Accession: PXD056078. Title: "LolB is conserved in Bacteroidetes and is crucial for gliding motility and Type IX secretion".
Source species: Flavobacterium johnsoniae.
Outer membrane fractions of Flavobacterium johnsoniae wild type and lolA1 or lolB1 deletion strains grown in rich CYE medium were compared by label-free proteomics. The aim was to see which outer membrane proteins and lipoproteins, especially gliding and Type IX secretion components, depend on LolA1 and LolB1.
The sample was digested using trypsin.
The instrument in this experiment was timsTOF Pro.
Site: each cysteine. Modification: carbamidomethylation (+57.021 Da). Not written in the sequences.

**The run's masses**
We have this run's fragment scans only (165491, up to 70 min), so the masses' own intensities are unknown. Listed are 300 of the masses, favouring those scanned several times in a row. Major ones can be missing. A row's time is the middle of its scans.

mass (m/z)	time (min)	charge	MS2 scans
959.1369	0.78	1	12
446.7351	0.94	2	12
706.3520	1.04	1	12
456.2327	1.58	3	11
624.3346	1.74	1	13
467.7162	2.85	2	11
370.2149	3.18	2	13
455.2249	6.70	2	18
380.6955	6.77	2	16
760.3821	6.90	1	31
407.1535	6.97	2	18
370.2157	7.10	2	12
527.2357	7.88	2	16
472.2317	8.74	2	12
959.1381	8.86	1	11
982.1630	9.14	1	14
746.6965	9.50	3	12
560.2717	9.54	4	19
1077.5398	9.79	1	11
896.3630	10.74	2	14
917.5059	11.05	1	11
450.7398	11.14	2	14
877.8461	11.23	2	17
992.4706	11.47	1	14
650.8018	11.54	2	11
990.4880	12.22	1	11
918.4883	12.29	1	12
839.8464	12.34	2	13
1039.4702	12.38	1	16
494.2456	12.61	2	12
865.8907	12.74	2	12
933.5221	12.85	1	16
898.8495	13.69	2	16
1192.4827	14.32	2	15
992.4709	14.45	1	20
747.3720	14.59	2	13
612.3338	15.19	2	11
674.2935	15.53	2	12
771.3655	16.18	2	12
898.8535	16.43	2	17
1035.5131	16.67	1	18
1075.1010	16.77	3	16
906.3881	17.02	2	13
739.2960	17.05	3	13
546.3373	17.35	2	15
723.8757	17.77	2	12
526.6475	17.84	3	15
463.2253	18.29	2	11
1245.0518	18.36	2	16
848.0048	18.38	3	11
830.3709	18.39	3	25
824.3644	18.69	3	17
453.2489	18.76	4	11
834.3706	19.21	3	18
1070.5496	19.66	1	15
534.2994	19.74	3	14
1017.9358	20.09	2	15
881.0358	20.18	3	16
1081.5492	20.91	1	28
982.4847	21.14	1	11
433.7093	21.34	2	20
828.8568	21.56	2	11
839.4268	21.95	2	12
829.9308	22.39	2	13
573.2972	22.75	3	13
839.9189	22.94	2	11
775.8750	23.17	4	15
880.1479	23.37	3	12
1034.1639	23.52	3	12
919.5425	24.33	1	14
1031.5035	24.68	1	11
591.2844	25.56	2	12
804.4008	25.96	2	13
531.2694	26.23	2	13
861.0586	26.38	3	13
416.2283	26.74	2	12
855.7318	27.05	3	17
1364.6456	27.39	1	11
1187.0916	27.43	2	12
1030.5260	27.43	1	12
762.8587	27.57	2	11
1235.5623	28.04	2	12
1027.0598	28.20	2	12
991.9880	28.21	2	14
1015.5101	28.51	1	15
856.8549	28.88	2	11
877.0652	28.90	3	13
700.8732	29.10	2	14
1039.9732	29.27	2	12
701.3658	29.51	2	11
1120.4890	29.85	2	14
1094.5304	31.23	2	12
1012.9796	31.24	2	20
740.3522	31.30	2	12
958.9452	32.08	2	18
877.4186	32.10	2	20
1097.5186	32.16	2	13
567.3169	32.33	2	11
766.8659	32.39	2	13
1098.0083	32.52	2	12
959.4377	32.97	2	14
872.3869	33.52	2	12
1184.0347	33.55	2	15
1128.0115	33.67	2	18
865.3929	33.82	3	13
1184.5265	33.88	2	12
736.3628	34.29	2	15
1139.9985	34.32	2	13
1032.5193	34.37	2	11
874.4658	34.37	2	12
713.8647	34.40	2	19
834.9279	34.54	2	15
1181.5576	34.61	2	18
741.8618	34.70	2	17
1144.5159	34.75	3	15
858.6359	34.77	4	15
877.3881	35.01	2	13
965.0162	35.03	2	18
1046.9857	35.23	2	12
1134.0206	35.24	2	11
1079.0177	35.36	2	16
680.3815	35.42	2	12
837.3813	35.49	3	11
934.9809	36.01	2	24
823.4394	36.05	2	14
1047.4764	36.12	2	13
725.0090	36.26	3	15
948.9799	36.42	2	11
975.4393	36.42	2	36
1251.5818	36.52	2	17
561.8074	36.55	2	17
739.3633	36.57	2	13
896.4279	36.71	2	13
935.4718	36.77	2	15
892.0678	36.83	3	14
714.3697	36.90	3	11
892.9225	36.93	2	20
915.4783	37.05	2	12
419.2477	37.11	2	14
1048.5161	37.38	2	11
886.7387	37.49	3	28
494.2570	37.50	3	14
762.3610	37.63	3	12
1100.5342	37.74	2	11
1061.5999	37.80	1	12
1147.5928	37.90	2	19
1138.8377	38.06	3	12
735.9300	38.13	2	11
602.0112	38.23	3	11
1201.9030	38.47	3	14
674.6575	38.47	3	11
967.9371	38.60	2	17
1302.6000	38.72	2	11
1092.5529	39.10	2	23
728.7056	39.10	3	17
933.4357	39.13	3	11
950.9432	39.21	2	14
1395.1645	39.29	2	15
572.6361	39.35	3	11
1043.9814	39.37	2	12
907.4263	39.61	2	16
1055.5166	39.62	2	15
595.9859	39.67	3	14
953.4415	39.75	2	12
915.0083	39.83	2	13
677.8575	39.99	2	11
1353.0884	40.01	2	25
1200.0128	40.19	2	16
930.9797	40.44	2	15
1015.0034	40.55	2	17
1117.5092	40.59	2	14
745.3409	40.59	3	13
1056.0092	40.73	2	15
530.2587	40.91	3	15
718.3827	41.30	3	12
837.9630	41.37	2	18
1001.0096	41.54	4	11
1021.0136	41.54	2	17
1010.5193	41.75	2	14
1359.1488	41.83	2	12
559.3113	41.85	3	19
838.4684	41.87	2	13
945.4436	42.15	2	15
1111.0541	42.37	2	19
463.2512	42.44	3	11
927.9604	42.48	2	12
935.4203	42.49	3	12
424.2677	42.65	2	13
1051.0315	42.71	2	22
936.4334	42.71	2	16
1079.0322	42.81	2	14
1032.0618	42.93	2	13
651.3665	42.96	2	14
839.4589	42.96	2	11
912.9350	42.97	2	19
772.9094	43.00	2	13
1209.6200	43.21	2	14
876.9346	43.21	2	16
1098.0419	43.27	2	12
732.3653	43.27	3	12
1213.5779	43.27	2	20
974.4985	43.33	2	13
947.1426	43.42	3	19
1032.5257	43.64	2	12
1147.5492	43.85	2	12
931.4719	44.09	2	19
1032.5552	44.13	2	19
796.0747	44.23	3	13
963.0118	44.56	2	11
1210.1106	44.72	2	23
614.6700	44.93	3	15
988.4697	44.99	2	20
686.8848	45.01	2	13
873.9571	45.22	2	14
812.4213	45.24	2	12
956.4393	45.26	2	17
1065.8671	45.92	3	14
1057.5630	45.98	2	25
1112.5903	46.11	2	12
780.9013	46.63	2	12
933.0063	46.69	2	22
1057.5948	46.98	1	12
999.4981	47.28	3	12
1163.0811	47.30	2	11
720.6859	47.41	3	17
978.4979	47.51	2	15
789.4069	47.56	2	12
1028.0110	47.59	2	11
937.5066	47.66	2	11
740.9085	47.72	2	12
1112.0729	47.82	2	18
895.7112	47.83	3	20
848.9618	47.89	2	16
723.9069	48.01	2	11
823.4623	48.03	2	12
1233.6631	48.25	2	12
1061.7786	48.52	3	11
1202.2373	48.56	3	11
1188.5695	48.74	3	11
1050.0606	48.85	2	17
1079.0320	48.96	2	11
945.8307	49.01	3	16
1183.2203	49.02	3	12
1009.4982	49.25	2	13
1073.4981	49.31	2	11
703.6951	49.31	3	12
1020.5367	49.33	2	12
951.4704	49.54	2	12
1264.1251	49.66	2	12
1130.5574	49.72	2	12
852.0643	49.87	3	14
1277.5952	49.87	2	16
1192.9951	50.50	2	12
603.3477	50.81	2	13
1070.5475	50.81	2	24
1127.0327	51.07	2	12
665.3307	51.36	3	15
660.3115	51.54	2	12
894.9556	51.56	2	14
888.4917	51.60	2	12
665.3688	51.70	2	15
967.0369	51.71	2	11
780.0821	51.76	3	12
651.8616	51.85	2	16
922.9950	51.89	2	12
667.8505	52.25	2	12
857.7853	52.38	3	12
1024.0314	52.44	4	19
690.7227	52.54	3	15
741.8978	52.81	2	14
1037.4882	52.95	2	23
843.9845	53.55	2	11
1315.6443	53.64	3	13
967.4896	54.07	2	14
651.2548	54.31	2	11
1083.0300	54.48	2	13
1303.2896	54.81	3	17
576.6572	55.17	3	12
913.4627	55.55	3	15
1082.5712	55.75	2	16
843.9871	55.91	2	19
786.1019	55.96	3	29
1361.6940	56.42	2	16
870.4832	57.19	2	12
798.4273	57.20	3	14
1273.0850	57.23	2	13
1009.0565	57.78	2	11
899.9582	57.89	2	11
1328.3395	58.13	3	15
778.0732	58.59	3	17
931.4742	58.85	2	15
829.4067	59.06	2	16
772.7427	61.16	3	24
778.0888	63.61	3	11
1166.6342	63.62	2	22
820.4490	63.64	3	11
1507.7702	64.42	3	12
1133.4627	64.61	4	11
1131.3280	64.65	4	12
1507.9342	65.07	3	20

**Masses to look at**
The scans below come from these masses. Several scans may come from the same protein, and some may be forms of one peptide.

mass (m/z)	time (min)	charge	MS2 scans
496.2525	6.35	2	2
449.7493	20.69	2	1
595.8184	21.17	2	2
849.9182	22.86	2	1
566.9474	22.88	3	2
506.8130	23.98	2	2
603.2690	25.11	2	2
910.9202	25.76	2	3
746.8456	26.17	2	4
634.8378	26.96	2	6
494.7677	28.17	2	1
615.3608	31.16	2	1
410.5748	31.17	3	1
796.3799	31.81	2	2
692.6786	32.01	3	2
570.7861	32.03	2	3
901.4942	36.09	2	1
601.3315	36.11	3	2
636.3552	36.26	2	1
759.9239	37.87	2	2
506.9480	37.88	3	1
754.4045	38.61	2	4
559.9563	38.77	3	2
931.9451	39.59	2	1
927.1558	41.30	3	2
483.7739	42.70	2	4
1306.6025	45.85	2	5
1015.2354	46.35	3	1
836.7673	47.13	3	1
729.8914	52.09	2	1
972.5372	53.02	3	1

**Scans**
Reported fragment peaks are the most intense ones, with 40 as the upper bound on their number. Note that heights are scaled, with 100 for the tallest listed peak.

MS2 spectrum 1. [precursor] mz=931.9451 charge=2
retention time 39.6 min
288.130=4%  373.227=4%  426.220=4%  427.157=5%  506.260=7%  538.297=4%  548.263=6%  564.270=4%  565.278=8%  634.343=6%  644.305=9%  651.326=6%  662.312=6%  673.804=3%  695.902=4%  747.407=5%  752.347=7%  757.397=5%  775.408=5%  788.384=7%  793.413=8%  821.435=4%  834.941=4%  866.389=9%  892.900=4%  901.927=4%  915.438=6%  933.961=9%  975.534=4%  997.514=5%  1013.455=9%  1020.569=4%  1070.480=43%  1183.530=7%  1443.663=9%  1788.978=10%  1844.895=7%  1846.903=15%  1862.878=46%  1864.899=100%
What each peak is: 564.270 (y5), 752.347 (y7 +TS), 866.389 (y8 +N), 1013.455 (y9 +F), 1070.480 (y10 +G), 506.260 (b5), 793.413 (b8 +SSI), 997.514 (b10 +GF), 288.130 (b3-H2O), 662.312 (b7-H2O), 775.408 (b8-H2O), 1862.878 (prec)
Peptide call: GFTLSSSIGFNTSNSESK
Chance of being right: 0.90
Source protein: SusC-like TonB-dependent receptor (Fjoh_2431, A5FH56)

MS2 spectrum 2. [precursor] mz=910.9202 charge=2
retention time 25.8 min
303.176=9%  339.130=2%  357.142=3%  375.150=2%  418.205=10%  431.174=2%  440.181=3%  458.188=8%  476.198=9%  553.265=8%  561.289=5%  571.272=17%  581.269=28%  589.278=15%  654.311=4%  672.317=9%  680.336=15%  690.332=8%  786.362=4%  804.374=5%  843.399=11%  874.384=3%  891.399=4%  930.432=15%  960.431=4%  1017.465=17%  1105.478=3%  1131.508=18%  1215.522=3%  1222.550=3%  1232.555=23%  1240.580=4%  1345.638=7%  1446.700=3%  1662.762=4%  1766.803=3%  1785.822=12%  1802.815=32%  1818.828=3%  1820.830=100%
What each peak is: 303.176 (y2 +QR), 418.205 (y3 +D), 581.269 (y4 +Y), 680.336 (y5 +V), 843.399 (y6 +Y), 930.432 (y7 +S), 1017.465 (y8 +S), 1131.508 (y9 +N), 1232.555 (y10 +T), 1345.638 (y11 +L), 1446.700 (y12 +T), 1662.762 (y14 +SE), 375.150 (b4), 476.198 (b5 +T), 589.278 (b6 +L), 690.332 (b7 +T), 804.374 (b8 +N), 891.399 (b9 +S), 1240.580 (b12 +SYV), 1215.522 (y10-NH3), 357.142 (b4-H2O), 458.188 (b5-H2O), 571.272 (b6-H2O), 672.317 (b7-H2O), 786.362 (b8-H2O), 874.384 (b9-NH3), 960.431 (b10-H2O), 1222.550 (b12-H2O), 561.289 (a6), 1820.830 (prec)
Peptide call: GTSETLTNSSYVYDQR
Chance of being right: 0.99
Source protein: SusC-like TonB-dependent receptor (Fjoh_2431, A5FH56)

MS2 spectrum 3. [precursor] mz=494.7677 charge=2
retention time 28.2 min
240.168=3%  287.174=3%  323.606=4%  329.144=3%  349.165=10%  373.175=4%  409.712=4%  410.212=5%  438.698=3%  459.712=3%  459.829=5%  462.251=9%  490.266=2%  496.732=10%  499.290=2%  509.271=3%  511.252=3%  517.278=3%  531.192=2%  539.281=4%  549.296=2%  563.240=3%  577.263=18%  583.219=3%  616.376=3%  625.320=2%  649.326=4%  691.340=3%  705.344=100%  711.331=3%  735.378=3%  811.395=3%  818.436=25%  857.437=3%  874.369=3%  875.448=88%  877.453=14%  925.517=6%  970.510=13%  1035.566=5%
What each peak is: 349.165 (y3 +SDK), 462.251 (y4 +L), 705.344 (y7 +GAD), 818.436 (y8 +L), 409.712 (y8^2), 875.448 (y9 +G), 857.437 (y9-H2O), 509.271 (b6-H2O)
Peptide call: IGLGADLSDK
Chance of being right: 0.99
Source protein: SusC-like TonB-dependent receptor (Fjoh_2431, A5FH56)

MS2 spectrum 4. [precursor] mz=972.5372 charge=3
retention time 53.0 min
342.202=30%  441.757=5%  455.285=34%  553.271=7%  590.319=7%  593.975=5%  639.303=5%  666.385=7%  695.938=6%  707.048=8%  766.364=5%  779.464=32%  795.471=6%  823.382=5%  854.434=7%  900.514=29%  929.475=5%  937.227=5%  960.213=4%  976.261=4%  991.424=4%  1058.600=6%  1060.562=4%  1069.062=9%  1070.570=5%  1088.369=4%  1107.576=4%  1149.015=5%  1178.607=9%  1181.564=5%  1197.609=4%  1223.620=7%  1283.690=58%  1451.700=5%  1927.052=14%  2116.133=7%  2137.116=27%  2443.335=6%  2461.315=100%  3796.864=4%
What each peak is: 900.514 (y9), 1283.690 (y14), 2137.116 (y24), 1069.062 (y24^2), 2461.315 (y27 +PNI), 342.202 (b3 +DLL), 455.285 (b4 +I), 666.385 (b6 +PN), 779.464 (b7 +I), 441.757 (y9-H2O^2), 1060.562 (y24-NH3^2)
Peptide call: DLLIPNIPVSGINGTGAPGASAPTLNAGTVK
Chance of being right: 0.60
Source protein: SusC-like TonB-dependent receptor (Fjoh_2431, A5FH56), if the peptide is right

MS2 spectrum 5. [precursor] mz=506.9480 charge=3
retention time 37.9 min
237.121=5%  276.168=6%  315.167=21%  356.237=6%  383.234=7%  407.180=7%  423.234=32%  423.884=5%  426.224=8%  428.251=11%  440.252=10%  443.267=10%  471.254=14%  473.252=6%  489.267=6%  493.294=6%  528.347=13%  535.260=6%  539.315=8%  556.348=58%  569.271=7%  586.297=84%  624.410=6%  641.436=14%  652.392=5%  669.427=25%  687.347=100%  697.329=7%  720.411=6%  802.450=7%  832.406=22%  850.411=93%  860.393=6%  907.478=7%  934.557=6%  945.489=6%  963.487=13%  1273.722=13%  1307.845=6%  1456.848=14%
What each peak is: 276.168 (y2 +TR), 423.234 (y3 +F), 586.297 (y4 +Y), 687.347 (y5 +T), 850.411 (y6 +Y), 963.487 (y7 +I), 556.348 (b5), 669.427 (b6 +I), 569.271 (y4-NH3), 832.406 (y6-H2O), 945.489 (y7-H2O), 473.252 (y7-H2O^2), 440.252 (b4-NH3), 539.315 (b5-NH3), 652.392 (b6-NH3), 528.347 (a5), 641.436 (a6), 315.167 (internal TNV), 428.251 (internal TNVI)
Peptide call: LKTNVIYTYFTR
Chance of being right: 0.99
Source protein: SusC-like TonB-dependent receptor (Fjoh_2431, A5FH56)

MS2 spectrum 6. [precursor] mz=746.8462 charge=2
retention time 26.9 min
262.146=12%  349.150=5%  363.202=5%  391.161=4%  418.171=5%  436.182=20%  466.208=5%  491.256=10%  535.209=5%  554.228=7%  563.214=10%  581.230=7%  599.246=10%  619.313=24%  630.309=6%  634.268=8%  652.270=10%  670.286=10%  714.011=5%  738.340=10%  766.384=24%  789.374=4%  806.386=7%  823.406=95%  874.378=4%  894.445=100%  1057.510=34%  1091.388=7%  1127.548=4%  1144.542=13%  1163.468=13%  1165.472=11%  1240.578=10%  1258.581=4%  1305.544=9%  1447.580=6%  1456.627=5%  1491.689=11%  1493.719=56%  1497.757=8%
What each peak is: 262.146 (y2 +SR), 363.202 (y3 +T), 491.256 (y4 +Q), 619.313 (y5 +Q), 766.384 (y6 +F), 823.406 (y7 +G), 894.445 (y8 +A), 1057.510 (y9 +Y), 1144.542 (y10 +S), 1258.581 (y11 +N), 349.150 (b3 +SFN), 436.182 (b4 +S), 599.246 (b5 +Y), 670.286 (b6 +A), 874.378 (b8 +GF), 806.386 (y7-NH3), 1240.578 (y11-H2O), 418.171 (b4-H2O), 581.230 (b5-H2O), 652.270 (b6-H2O), 738.340 (prec-NH3^2)
Peptide call: SFNSYAGFQQTSR
Chance of being right: 0.99
Source protein: SusC-like TonB-dependent receptor (Fjoh_2431, A5FH56)

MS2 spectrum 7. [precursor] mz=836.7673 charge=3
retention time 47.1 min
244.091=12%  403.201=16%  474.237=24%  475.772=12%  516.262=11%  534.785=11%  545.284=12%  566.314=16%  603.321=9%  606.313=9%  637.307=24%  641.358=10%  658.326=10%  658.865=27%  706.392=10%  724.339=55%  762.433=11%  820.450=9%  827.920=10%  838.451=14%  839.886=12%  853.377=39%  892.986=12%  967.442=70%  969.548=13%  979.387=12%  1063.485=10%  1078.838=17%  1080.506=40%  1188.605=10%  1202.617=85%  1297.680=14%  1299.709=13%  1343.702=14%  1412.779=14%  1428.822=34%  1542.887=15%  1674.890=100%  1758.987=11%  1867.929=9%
What each peak is: 403.201 (y4), 474.237 (y5 +A), 637.307 (y6 +Y), 724.339 (y7 +S), 853.377 (y8 +E), 967.442 (y9 +N), 1080.506 (y10 +L), 566.314 (b10^2), 1428.822 (b13 +ALL), 892.986 (b16^2 +LNE), 1063.485 (y10-NH3), 475.772 (b9-H2O^2), 706.392 (b13-NH3^2), 762.433 (b14-H2O^2), 244.091 (internal NE)
Peptide call: KLPTLNATEYALLLNESYANGGR
Chance of being right: 0.90
Source protein: SusC-like TonB-dependent receptor (Fjoh_2431, A5FH56)

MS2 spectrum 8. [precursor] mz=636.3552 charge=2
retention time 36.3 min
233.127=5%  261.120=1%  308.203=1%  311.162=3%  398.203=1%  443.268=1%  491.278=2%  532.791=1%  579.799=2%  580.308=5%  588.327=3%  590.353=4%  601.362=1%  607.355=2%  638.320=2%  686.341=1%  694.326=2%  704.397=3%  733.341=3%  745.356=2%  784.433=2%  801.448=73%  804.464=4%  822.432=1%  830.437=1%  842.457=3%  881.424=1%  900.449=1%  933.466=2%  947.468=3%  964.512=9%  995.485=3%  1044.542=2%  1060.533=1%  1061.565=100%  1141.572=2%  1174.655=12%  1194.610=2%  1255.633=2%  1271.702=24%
What each peak is: 590.353 (y6), 704.397 (y7 +N), 801.448 (y8 +P), 964.512 (y9 +Y), 1061.565 (y10 +P), 1174.655 (y11 +L), 1044.542 (y10-NH3), 1271.702 (prec), 398.203 (internal PNVS)
Peptide call: PLPYPNVSSLGK
Chance of being right: 0.99
Source protein: SusC-like TonB-dependent receptor (Fjoh_2431, A5FH56)

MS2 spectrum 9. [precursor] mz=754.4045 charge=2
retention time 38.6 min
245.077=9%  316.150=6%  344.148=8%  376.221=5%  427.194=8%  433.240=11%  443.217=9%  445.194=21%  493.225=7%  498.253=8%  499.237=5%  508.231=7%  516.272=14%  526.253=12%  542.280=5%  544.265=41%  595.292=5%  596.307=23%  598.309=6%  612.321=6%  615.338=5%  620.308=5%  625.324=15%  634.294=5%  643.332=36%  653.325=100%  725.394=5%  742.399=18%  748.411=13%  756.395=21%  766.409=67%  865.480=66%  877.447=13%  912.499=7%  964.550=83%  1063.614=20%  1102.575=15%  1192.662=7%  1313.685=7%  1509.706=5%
What each peak is: 376.221 (y3 +TQK), 433.240 (y4 +G), 596.307 (y5 +Y), 653.325 (y6 +G), 766.409 (y7 +I), 865.480 (y8 +V), 964.550 (y9 +V), 1063.614 (y10 +V), 1192.662 (y11 +E), 316.150 (b3 +SLD), 445.194 (b4 +E), 544.265 (b5 +V), 643.332 (b6 +V), 742.399 (b7 +V), 912.499 (b9 +IG), 748.411 (y7-H2O), 526.253 (b5-H2O), 625.324 (b6-H2O), 615.338 (a6), 245.077 (internal DE), 344.148 (internal DEV), 443.217 (internal DEVV)
Peptide call: SLDEVVVIGYGTQK
Chance of being right: 0.99
Source protein: SusC-like TonB-dependent receptor (Fjoh_2431, A5FH56)

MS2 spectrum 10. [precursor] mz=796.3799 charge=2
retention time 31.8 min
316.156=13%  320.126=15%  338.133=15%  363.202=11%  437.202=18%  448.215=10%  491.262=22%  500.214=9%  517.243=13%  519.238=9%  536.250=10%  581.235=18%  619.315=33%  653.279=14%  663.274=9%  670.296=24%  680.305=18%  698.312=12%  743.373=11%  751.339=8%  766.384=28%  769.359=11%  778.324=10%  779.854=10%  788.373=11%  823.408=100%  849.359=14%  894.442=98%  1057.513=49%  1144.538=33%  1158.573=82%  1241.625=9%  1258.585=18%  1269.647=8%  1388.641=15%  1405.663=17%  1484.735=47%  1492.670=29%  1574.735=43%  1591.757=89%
Compared with scan 6, the neutral mass is about 99.07 Da heavier. Recurring here: scan 6's y4, y5, y6, y7, y8, y9, y10 and y11. Moved by the same mass: scan 6's b3 to 448.215 (b4 here), b5 to 698.312 (b6 here), b6 to 769.359 (b7 here).
What each peak is: 363.202 (y3 +TSR), 491.262 (y4 +Q), 619.315 (y5 +Q), 766.384 (y6 +F), 823.408 (y7 +G), 894.442 (y8 +A), 1057.513 (y9 +Y), 1144.538 (y10 +S), 1258.585 (y11 +N), 1405.663 (y12 +F), 1492.670 (y13 +S), 448.215 (b4), 698.312 (b6 +SY), 769.359 (b7 +A), 1388.641 (y12-NH3), 517.243 (b5-H2O), 680.305 (b6-H2O), 751.339 (b7-H2O), 1591.757 (prec)
Peptide call: VSFNSYAGFQQTSR
Chance of being right: 0.99
Source protein: SusC-like TonB-dependent receptor (Fjoh_2431, A5FH56)

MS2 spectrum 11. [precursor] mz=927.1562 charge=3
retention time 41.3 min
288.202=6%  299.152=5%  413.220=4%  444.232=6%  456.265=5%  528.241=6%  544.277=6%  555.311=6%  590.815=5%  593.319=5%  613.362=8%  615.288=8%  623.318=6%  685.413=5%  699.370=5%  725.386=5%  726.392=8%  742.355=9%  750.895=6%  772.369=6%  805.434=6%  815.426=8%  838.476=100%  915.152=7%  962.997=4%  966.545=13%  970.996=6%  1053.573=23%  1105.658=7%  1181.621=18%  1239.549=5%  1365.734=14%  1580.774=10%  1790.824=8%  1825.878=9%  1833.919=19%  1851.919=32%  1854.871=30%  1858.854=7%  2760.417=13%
What each peak is: 288.202 (y2 +IR), 613.362 (y5 +PLD), 838.476 (y8 +PGA), 966.545 (y10 +GA), 1053.573 (y11 +S), 1181.621 (y12 +Q), 555.311 (b5)
Peptide call: IEQALQGTVSGVNVTTQSGAPGAPLDIR
Chance of being right: 0.90
Source protein: SusC-like TonB-dependent receptor (Fjoh_2431, A5FH56)

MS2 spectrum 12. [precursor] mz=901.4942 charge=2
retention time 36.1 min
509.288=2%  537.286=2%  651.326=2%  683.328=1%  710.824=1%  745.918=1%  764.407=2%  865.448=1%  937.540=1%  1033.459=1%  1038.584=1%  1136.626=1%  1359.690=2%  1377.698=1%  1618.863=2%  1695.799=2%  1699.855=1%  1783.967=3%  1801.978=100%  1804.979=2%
What each peak is: 937.540 (y9), 1038.584 (y10 +T), 537.286 (b5), 651.326 (b6 +N), 764.407 (b7 +I), 865.448 (b8 +T), 1136.626 (b11 +GTI), 1377.698 (b14-H2O), 509.288 (a5), 1801.978 (prec)
Peptide call: IAQSHNITGTIGTTIFK
Chance of being right: 0.90
Source protein: SusC-like TonB-dependent receptor (Fjoh_2431, A5FH56)

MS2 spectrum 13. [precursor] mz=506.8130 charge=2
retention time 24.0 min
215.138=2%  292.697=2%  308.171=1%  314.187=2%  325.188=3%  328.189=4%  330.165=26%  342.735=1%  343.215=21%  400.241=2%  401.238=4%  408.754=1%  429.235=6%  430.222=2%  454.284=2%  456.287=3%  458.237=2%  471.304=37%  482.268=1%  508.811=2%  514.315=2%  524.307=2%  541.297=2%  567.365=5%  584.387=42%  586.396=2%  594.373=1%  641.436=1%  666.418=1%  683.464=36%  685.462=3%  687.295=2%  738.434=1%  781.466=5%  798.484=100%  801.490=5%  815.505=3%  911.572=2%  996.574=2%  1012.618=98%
What each peak is: 343.215 (y3 +PAR), 471.304 (y4 +K), 584.387 (y5 +L), 292.697 (y5^2), 683.464 (y6 +V), 798.484 (y7 +D), 911.572 (y8 +L), 456.287 (y8^2), 215.138 (b2 +TL), 330.165 (b3 +D), 429.235 (b4 +V), 454.284 (y4-NH3), 567.365 (y5-NH3), 781.466 (y7-NH3), 524.307 (b5-H2O), 401.238 (a4), 1012.618 (prec), 328.189 (internal LDV)
Peptide call: TLDVLKPAR
Chance of being right: 0.99
Source protein: SusC-like TonB-dependent receptor (Fjoh_2431, A5FH56)

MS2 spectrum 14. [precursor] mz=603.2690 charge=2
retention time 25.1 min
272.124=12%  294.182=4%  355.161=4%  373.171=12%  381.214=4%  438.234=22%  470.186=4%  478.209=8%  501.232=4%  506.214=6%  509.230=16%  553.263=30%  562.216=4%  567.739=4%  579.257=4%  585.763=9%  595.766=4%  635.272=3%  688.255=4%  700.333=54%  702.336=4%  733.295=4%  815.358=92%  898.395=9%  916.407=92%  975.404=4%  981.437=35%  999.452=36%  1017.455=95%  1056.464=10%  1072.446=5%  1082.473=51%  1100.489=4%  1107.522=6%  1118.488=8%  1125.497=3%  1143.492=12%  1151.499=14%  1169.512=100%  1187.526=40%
What each peak is: 294.182 (y2 +FK), 381.214 (y3 +S), 438.234 (y4 +G), 553.263 (y5 +D), 700.333 (y6 +F), 815.358 (y7 +D), 916.407 (y8 +T), 1017.455 (y9 +T), 509.230 (y9^2), 506.214 (b5), 898.395 (y8-H2O), 999.452 (y9-H2O), 1100.489 (y10-H2O), 272.124 (b3-H2O), 373.171 (b4-H2O), 635.272 (b6-H2O)
Peptide call: STTTDFDGSFK
Chance of being right: 0.99
Source protein: SusC-like TonB-dependent receptor (Fjoh_2431, A5FH56)

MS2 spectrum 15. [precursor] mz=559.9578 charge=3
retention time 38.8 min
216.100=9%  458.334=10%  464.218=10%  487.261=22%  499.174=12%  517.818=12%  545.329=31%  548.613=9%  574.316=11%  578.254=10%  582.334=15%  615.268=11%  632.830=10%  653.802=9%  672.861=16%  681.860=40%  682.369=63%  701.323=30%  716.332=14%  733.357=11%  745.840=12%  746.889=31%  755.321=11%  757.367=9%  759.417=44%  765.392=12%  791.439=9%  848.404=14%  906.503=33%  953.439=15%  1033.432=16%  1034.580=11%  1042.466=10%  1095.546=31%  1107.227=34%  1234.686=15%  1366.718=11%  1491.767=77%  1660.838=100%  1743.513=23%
What each peak is: 545.329 (y5), 759.417 (y7 +DV), 906.503 (y8 +F), 1034.580 (y9 +K), 681.860 (y12^2 +EAQ), 1491.767 (y13 +E), 672.861 (y12-H2O^2), 755.321 (b6-NH3), 701.323 (b12-NH3^2), 757.367 (b13-H2O^2)
Peptide call: WEEAQKFDVGLDLK
Chance of being right: 0.90
Source protein: SusC-like TonB-dependent receptor (Fjoh_2431, A5FH56)

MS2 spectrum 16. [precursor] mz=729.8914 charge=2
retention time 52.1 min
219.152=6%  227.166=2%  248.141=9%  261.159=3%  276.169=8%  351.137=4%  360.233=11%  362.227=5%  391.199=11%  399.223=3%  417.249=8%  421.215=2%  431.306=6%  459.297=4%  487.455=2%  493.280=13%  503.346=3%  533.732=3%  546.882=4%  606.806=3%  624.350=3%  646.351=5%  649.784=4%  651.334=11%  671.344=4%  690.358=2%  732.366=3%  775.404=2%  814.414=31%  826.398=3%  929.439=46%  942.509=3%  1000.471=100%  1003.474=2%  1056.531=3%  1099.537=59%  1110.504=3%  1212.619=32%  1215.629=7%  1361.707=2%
What each peak is: 276.169 (y2 +TR), 391.199 (y3 +D), 651.334 (y5 +FI), 814.414 (y6 +Y), 929.439 (y7 +D), 1000.471 (y8 +A), 1099.537 (y9 +V), 1212.619 (y10 +I), 606.806 (y10^2), 360.233 (b3 +VFI), 459.297 (b4 +V), 671.344 (y11-H2O^2), 219.152 (a2), 261.159 (internal FI), 399.223 (internal IVAD)
Peptide call: VFIVADYFIDTR
Chance of being right: 0.99
Source protein: SusC-like TonB-dependent receptor (Fjoh_2431, A5FH56)

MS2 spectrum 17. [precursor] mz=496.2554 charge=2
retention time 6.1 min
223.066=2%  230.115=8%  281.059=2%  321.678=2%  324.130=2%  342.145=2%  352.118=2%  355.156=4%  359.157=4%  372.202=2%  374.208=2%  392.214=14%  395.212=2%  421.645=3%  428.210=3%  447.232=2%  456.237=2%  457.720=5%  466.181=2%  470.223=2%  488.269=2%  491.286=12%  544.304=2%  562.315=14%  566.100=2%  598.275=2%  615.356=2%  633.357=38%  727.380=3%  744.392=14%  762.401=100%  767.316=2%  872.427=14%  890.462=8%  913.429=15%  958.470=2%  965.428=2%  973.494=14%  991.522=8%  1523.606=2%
What each peak is: 392.214 (y4), 491.286 (y5 +V), 562.315 (y6 +A), 633.357 (y7 +A), 762.401 (y8 +E), 890.462 (y9 +Q), 230.115 (b2 +TQ), 359.157 (b3 +E), 374.208 (y4-H2O), 544.304 (y6-H2O), 615.356 (y7-H2O), 744.392 (y8-H2O)
Peptide call: TQEAAVSGTK
Chance of being right: 0.99
Source protein: SusC-like TonB-dependent receptor (Fjoh_2431, A5FH56)

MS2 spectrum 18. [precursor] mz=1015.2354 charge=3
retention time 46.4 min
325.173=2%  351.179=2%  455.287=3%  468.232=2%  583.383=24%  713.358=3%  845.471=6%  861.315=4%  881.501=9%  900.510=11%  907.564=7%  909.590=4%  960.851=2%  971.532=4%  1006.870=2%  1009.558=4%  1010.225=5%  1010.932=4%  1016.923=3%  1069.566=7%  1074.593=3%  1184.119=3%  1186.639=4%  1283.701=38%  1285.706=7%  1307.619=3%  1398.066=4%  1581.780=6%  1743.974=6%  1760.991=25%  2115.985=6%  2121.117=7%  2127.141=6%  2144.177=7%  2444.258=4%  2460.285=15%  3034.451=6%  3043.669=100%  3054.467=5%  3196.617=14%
What each peak is: 900.510 (y9), 1186.639 (y13), 1283.701 (y14 +P), 583.383 (b5), 907.564 (b8 +PNI), 845.471 (b17^2), 1760.991 (b18 +A), 2144.177 (b23), 2444.258 (y27-NH3), 1743.974 (b18-NH3), 2127.141 (b23-NH3), 1009.558 (prec-NH3^3), 3043.669 (prec), 455.287 (internal DLLI)
Peptide call: KDLLIPNIPVSGINGTGAPGASAPTLNAGTVK
Chance of being right: 0.60
Source protein: SusC-like TonB-dependent receptor (Fjoh_2431, A5FH56), if the peptide is right

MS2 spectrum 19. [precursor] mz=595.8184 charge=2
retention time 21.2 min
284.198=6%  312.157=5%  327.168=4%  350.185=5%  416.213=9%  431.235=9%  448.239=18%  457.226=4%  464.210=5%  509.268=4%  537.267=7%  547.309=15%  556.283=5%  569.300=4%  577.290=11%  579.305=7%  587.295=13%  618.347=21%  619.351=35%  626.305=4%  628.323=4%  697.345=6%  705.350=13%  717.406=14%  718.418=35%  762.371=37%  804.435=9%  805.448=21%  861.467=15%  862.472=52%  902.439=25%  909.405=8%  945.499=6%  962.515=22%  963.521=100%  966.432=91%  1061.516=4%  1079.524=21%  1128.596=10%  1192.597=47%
What each peak is: 448.239 (y4), 547.309 (y5 +V), 618.347 (y6 +A), 717.406 (y7 +V), 804.435 (y8 +S), 861.467 (y9 +G), 431.235 (y9^2), 962.515 (y10 +T), 945.499 (y10-NH3), 312.157 (b3-H2O), 626.305 (b7-H2O), 587.295 (prec-NH3^2)
Peptide call: EVTGSVAVVDSK
Chance of being right: 0.99
Source protein: SusC-like TonB-dependent receptor (Fjoh_2431, A5FH56)

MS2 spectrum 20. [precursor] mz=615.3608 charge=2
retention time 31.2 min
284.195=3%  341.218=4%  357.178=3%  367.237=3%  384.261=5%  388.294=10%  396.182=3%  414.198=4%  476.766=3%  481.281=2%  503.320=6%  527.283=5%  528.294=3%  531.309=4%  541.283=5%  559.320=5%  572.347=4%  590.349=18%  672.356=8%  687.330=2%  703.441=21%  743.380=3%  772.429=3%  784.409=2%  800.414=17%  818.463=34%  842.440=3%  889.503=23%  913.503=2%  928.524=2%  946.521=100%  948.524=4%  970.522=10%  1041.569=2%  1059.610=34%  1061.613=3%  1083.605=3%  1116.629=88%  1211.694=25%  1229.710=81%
Against scan 3, this peptide measures about 241.19 Da heavier. Moved by the same mass: scan 3's y3 to 590.349 (y5 here), y4 to 703.441 (y6 here), y7 to 946.521 (y9 here), y8 to 1059.610 (y10 here), y9 to 1116.629 (y11 here).
What each peak is: 388.294 (y3 +KIK), 503.320 (y4 +D), 590.349 (y5 +S), 703.441 (y6 +L), 818.463 (y7 +D), 889.503 (y8 +A), 946.521 (y9 +G), 1059.610 (y10 +L), 1116.629 (y11 +G), 284.195 (b3 +IGL), 341.218 (b4 +G), 527.283 (b6 +AD), 842.440 (b9 +LSD), 970.522 (b10 +K), 1083.605 (b11 +I), 572.347 (y5-H2O), 928.524 (y9-H2O), 476.766 (b10-H2O^2), 1229.710 (prec), 357.178 (internal LGAD)
Peptide call: IGLGADLSDKIK
Chance of being right: 0.99
Source protein: SusC-like TonB-dependent receptor (Fjoh_2431, A5FH56)

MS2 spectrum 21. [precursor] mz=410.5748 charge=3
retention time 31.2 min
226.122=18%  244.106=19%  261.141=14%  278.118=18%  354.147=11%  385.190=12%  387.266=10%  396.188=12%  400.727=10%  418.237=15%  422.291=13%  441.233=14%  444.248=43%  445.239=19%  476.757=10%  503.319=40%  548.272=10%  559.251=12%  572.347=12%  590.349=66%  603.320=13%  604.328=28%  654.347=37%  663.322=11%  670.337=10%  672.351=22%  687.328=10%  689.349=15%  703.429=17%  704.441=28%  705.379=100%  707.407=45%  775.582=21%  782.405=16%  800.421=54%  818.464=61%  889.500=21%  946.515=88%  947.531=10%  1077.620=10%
The same neutral mass as scan 20, in a different charge state and at about the same time. Recurring here: scan 20's y4, y5, y6, y7, y8 and y9.
What each peak is: 503.319 (y4), 590.349 (y5 +S), 703.429 (y6 +L), 818.464 (y7 +D), 889.500 (y8 +A), 946.515 (y9 +G), 572.347 (y5-H2O), 400.727 (y7-H2O^2), 476.757 (b10-H2O^2), 444.248 (internal LSDK)
Peptide call: IGLGADLSDKIK
Chance of being right: 0.99
Source protein: SusC-like TonB-dependent receptor (Fjoh_2431, A5FH56)

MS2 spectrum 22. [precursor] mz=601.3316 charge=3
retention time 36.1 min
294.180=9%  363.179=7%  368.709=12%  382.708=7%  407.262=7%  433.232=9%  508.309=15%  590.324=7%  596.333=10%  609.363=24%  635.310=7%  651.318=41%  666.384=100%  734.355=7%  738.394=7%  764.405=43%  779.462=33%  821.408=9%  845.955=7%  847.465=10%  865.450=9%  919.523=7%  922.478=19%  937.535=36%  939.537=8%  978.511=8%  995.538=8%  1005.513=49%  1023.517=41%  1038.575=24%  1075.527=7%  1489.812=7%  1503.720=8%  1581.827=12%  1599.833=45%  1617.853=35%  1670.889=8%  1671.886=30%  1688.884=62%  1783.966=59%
Same neutral mass as scan 12, at another charge and at about the same time. The peaks in common include scan 12's b6, b7, b8, y9 and y10.
What each peak is: 294.180 (y2 +FK), 407.262 (y3 +I), 508.309 (y4 +T), 609.363 (y5 +T), 666.384 (y6 +G), 779.462 (y7 +I), 937.535 (y9 +GT), 1038.575 (y10 +T), 1489.812 (y14), 1617.853 (y15 +Q), 1688.884 (y16 +A), 651.318 (b6), 764.405 (b7 +I), 382.708 (b7^2), 865.450 (b8 +T), 433.232 (b8^2), 922.478 (b9 +G), 1023.517 (b10 +T), 919.523 (y9-H2O), 1599.833 (y15-H2O), 1670.889 (y16-H2O), 1671.886 (y16-NH3), 1005.513 (b10-H2O)
Peptide call: IAQSHNITGTIGTTIFK
Chance of being right: 0.99
Source protein: SusC-like TonB-dependent receptor (Fjoh_2431, A5FH56)

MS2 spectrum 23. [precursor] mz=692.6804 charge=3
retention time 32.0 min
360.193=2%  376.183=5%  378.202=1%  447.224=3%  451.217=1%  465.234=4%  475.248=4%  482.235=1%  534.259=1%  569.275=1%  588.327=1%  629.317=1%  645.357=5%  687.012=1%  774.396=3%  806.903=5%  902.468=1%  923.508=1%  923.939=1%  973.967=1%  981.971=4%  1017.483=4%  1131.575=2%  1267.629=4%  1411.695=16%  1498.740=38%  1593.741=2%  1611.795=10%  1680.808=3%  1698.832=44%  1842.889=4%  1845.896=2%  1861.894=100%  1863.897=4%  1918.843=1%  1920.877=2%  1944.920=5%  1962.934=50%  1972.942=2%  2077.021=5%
What each peak is: 376.183 (y4), 475.248 (y5 +V), 588.327 (y6 +I), 645.357 (y7 +G), 774.396 (y8 +E), 902.468 (y9 +Q), 1017.483 (y10 +D), 1267.629 (y12 +HL), 1411.695 (y14 +GS), 1611.795 (y16 +IS), 1698.832 (y17 +S), 1861.894 (y18 +Y), 1962.934 (y19 +T), 981.971 (y19^2), 378.202 (b3 +ITY), 465.234 (b4 +S), 1680.808 (y17-H2O), 1944.920 (y19-H2O), 360.193 (b3-H2O), 447.224 (b4-H2O), 687.012 (prec-NH3^3), 451.217 (internal YSIS)
Peptide call: ITYSISGSHLDQEGIVGGDK
Chance of being right: 0.99
Source protein: SusC-like TonB-dependent receptor (Fjoh_2431, A5FH56)

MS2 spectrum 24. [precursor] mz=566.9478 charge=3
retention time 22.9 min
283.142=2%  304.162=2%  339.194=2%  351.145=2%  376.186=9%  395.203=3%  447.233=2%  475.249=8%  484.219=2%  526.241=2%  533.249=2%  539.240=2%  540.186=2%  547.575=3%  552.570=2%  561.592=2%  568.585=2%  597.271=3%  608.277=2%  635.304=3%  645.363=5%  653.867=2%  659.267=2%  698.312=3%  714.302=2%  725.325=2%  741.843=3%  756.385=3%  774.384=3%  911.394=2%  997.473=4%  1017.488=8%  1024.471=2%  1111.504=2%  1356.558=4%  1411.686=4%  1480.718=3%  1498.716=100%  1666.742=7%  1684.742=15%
Relative to scan 23, the neutral mass is about 377.20 Da lighter. Recurring here: scan 23's y4, y5, y7, y8, y10 and y14.
What each peak is: 376.186 (y4), 475.249 (y5 +V), 645.363 (y7 +GI), 774.384 (y8 +E), 1017.488 (y10 +DQ), 1411.686 (y14), 1498.716 (y15 +S), 1111.504 (b11), 756.385 (y8-H2O), 1480.718 (y15-H2O), 395.203 (internal GSHL)
Peptide call: SISGSHLDQEGIVGGDK
Chance of being right: 0.99
Source protein: SusC-like TonB-dependent receptor (Fjoh_2431, A5FH56)

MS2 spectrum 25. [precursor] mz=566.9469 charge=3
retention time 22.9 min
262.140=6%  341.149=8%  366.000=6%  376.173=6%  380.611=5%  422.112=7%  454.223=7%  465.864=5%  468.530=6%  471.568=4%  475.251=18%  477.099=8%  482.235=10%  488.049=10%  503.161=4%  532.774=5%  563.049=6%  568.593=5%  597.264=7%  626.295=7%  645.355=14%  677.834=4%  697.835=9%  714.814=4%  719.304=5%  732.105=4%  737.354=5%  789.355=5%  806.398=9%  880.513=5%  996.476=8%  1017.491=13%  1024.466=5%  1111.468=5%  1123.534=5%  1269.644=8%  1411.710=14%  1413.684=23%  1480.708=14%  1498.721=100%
The same precursor as scan 24 and at about the same time. The peaks in common include scan 24's y5, y7, y10 and y15.
What each peak is: 262.140 (y2 +DK), 475.251 (y5 +VGG), 645.355 (y7 +GI), 1017.491 (y10 +DQE), 677.834 (y13^2 +SHL), 1498.721 (y15 +SG), 806.398 (y16^2 +I), 697.835 (y14-NH3^2), 1480.708 (y15-H2O), 454.223 (b9-H2O^2)
Peptide call: SISGSHLDQEGIVGGDK
Chance of being right: 0.90
Source protein: SusC-like TonB-dependent receptor (Fjoh_2431, A5FH56)

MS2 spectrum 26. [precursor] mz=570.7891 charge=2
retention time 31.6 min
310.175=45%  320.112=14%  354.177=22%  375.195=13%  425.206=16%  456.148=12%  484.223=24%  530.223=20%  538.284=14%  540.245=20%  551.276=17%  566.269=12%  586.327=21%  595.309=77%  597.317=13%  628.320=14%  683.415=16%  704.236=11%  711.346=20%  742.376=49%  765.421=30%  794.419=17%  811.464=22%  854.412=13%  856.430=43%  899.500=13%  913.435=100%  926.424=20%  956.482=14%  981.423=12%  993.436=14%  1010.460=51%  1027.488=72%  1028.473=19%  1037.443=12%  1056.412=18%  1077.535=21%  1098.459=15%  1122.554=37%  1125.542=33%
What each peak is: 310.175 (y2 +YK), 425.206 (y3 +D), 538.284 (y4 +L), 595.309 (y5 +G), 742.376 (y6 +F), 856.430 (y7 +N), 913.435 (y8 +G), 1027.488 (y9 +N), 1010.460 (y9-NH3)
Peptide call: INGNFGLDYK
Chance of being right: 0.50
Not ruled out: LNGNFGLDYK (prob. 0.50)
The I/L forms fit the peaks equally well.
Source protein: SusC-like TonB-dependent receptor (Fjoh_2431, A5FH56)

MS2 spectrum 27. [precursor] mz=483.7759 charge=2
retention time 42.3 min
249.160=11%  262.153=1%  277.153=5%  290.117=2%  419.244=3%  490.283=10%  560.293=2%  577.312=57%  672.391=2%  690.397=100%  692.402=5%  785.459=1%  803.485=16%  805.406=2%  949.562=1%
What each peak is: 419.244 (y3 +MLR), 490.283 (y4 +A), 577.312 (y5 +S), 690.397 (y6 +L), 803.485 (y7 +L), 277.153 (b2 +YL), 560.293 (y5-NH3), 672.391 (y6-H2O), 785.459 (y7-H2O), 249.160 (a2), 290.117 (internal SAM)
Peptide call: YLLSAMLR
Chance of being right: 0.99
Source protein: SusC-like TonB-dependent receptor (Fjoh_2431, A5FH56)

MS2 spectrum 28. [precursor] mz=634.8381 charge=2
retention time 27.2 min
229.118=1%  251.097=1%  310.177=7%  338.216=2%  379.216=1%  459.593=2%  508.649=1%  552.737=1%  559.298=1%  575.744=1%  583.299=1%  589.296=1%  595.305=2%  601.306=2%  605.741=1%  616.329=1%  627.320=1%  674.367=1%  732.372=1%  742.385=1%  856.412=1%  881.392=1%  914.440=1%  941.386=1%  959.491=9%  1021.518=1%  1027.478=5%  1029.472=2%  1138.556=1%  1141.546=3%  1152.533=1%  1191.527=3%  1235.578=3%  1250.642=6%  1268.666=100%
What each peak is: 310.177 (y2 +YK), 595.305 (y5 +GLD), 742.385 (y6 +F), 856.412 (y7 +N), 1027.478 (y9 +NG), 674.367 (b6), 959.491 (b9 +GLD), 338.216 (b3-H2O), 1268.666 (prec)
Peptide call: KINGNFGLDYK
Chance of being right: 0.50
Not ruled out: KLNGNFGLDYK (prob. 0.50)
The I/L forms fit the peaks equally well.
Source protein: SusC-like TonB-dependent receptor (Fjoh_2431, A5FH56)

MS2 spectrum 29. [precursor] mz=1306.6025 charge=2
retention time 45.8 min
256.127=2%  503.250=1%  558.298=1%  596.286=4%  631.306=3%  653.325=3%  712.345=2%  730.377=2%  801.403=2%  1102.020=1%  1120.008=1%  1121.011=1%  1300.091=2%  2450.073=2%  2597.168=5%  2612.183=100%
What each peak is: 653.325 (y6), 503.250 (b5), 631.306 (b7 +GA), 730.377 (b8 +V), 256.127 (b3-H2O), 2612.183 (prec)
Peptide call: SSVTQGAVNDNNYSFDLFGTYNAK
Chance of being right: 0.60
Source protein: SusC-like TonB-dependent receptor (Fjoh_2431, A5FH56), if the peptide is right

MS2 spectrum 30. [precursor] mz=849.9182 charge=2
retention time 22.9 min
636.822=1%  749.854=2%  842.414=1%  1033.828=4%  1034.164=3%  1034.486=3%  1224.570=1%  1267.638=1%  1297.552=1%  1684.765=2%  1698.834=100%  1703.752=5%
What each peak is: 1267.638 (y12), 749.854 (y15^2 +SGS), 1224.570 (b12), 1698.834 (prec)
Peptide call: SISGSHLDQEGIVGGDK
Chance of being right: 0.60
Source protein: SusC-like TonB-dependent receptor (Fjoh_2431, A5FH56), if the peptide is right

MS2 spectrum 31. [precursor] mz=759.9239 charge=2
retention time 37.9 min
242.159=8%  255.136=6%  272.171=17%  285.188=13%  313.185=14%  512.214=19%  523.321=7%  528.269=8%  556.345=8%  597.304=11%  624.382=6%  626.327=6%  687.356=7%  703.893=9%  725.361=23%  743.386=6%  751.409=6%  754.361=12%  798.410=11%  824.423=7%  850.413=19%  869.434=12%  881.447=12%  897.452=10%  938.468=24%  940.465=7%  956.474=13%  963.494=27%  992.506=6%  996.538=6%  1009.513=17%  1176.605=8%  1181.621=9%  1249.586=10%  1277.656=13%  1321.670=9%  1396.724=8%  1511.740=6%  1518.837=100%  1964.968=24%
The same neutral mass as scan 5, at another charge and at about the same time. The peaks in common include scan 5's b5, y5, y6 and y7.
What each peak is: 687.356 (y5), 850.413 (y6 +Y), 963.494 (y7 +I), 1176.605 (y9 +NV), 1277.656 (y10 +T), 556.345 (b5), 751.409 (prec-NH3^2), 1518.837 (prec)
Peptide call: LKTNVIYTYFTR
Chance of being right: 0.90
Source protein: SusC-like TonB-dependent receptor (Fjoh_2431, A5FH56)

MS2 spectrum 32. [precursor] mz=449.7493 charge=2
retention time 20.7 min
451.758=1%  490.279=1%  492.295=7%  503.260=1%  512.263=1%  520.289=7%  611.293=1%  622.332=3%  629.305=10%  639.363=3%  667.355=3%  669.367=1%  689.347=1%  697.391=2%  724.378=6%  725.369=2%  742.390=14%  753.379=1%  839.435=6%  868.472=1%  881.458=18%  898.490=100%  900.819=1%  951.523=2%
What each peak is: 629.305 (y5), 742.390 (y6 +L), 520.289 (b4), 667.355 (b5 +F), 724.378 (b6 +G), 611.293 (y5-H2O), 725.369 (y6-NH3), 503.260 (b4-NH3), 492.295 (a4), 639.363 (a5), 898.490 (prec)
Peptide call: RLSYFGR
Chance of being right: 0.99
Source protein: SusC-like TonB-dependent receptor (Fjoh_2431, A5FH56)

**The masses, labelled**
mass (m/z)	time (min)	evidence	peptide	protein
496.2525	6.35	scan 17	TQEAAVSGTK	SusC-like TonB-dependent receptor (A5FH56)
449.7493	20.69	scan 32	RLSYFGR	SusC-like TonB-dependent receptor (A5FH56)
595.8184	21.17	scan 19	EVTGSVAVVDSK	SusC-like TonB-dependent receptor (A5FH56)
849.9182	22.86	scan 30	SISGSHLDQEGIVGGDK (uncertain)	SusC-like TonB-dependent receptor (A5FH56), if the peptide is right
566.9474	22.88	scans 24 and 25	SISGSHLDQEGIVGGDK	SusC-like TonB-dependent receptor (A5FH56)
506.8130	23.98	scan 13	TLDVLKPAR	SusC-like TonB-dependent receptor (A5FH56)
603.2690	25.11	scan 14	STTTDFDGSFK	SusC-like TonB-dependent receptor (A5FH56)
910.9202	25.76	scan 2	GTSETLTNSSYVYDQR	SusC-like TonB-dependent receptor (A5FH56)
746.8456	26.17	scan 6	SFNSYAGFQQTSR	SusC-like TonB-dependent receptor (A5FH56)
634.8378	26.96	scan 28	KINGNFGLDYK (I or L uncertain)	SusC-like TonB-dependent receptor (A5FH56)
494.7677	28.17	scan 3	IGLGADLSDK	SusC-like TonB-dependent receptor (A5FH56)
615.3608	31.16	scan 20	IGLGADLSDKIK	SusC-like TonB-dependent receptor (A5FH56)
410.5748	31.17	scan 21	IGLGADLSDKIK	SusC-like TonB-dependent receptor (A5FH56)
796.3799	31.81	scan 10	VSFNSYAGFQQTSR	SusC-like TonB-dependent receptor (A5FH56)
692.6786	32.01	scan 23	ITYSISGSHLDQEGIVGGDK	SusC-like TonB-dependent receptor (A5FH56)
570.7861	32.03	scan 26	INGNFGLDYK (I or L uncertain)	SusC-like TonB-dependent receptor (A5FH56)
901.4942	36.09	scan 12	IAQSHNITGTIGTTIFK	SusC-like TonB-dependent receptor (A5FH56)
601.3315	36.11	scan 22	IAQSHNITGTIGTTIFK	SusC-like TonB-dependent receptor (A5FH56)
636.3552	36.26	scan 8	PLPYPNVSSLGK	SusC-like TonB-dependent receptor (A5FH56)
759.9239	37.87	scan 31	LKTNVIYTYFTR	SusC-like TonB-dependent receptor (A5FH56)
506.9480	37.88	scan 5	LKTNVIYTYFTR	SusC-like TonB-dependent receptor (A5FH56)
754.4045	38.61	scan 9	SLDEVVVIGYGTQK	SusC-like TonB-dependent receptor (A5FH56)
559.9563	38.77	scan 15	WEEAQKFDVGLDLK	SusC-like TonB-dependent receptor (A5FH56)
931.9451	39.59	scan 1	GFTLSSSIGFNTSNSESK	SusC-like TonB-dependent receptor (A5FH56)
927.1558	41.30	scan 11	IEQALQGTVSGVNVTTQSGAPGAPLDIR	SusC-like TonB-dependent receptor (A5FH56)
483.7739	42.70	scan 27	YLLSAMLR	SusC-like TonB-dependent receptor (A5FH56)
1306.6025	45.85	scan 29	SSVTQGAVNDNNYSFDLFGTYNAK (uncertain)	SusC-like TonB-dependent receptor (A5FH56), if the peptide is right
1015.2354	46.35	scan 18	KDLLIPNIPVSGINGTGAPGASAPTLNAGTVK (uncertain)	SusC-like TonB-dependent receptor (A5FH56), if the peptide is right
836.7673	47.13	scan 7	KLPTLNATEYALLLNESYANGGR	SusC-like TonB-dependent receptor (A5FH56)
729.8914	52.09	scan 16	VFIVADYFIDTR	SusC-like TonB-dependent receptor (A5FH56)
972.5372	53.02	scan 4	DLLIPNIPVSGINGTGAPGASAPTLNAGTVK (uncertain)	SusC-like TonB-dependent receptor (A5FH56), if the peptide is right

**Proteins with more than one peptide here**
- Scans 1, 2, 3, 5, 6, 7, 8, 9, 10, 11, 12, 13, 14, 15, 16, 17, 19, 20, 21, 22, 23, 24, 25, 26, 27, 28, 31 and 32: 24 peptides of SusC-like TonB-dependent receptor (Fjoh_2431, A5FH56). These scans cover residues 49-59, 78-87, 98-111, 114-162, 231-279, 307-326, 336-359, 421-431, 435-452, 494-510, 538-560, 569-576, 667-680 and 686-697 of its 1011 residues. Scans 4, 18, 29 and 30 may belong here too.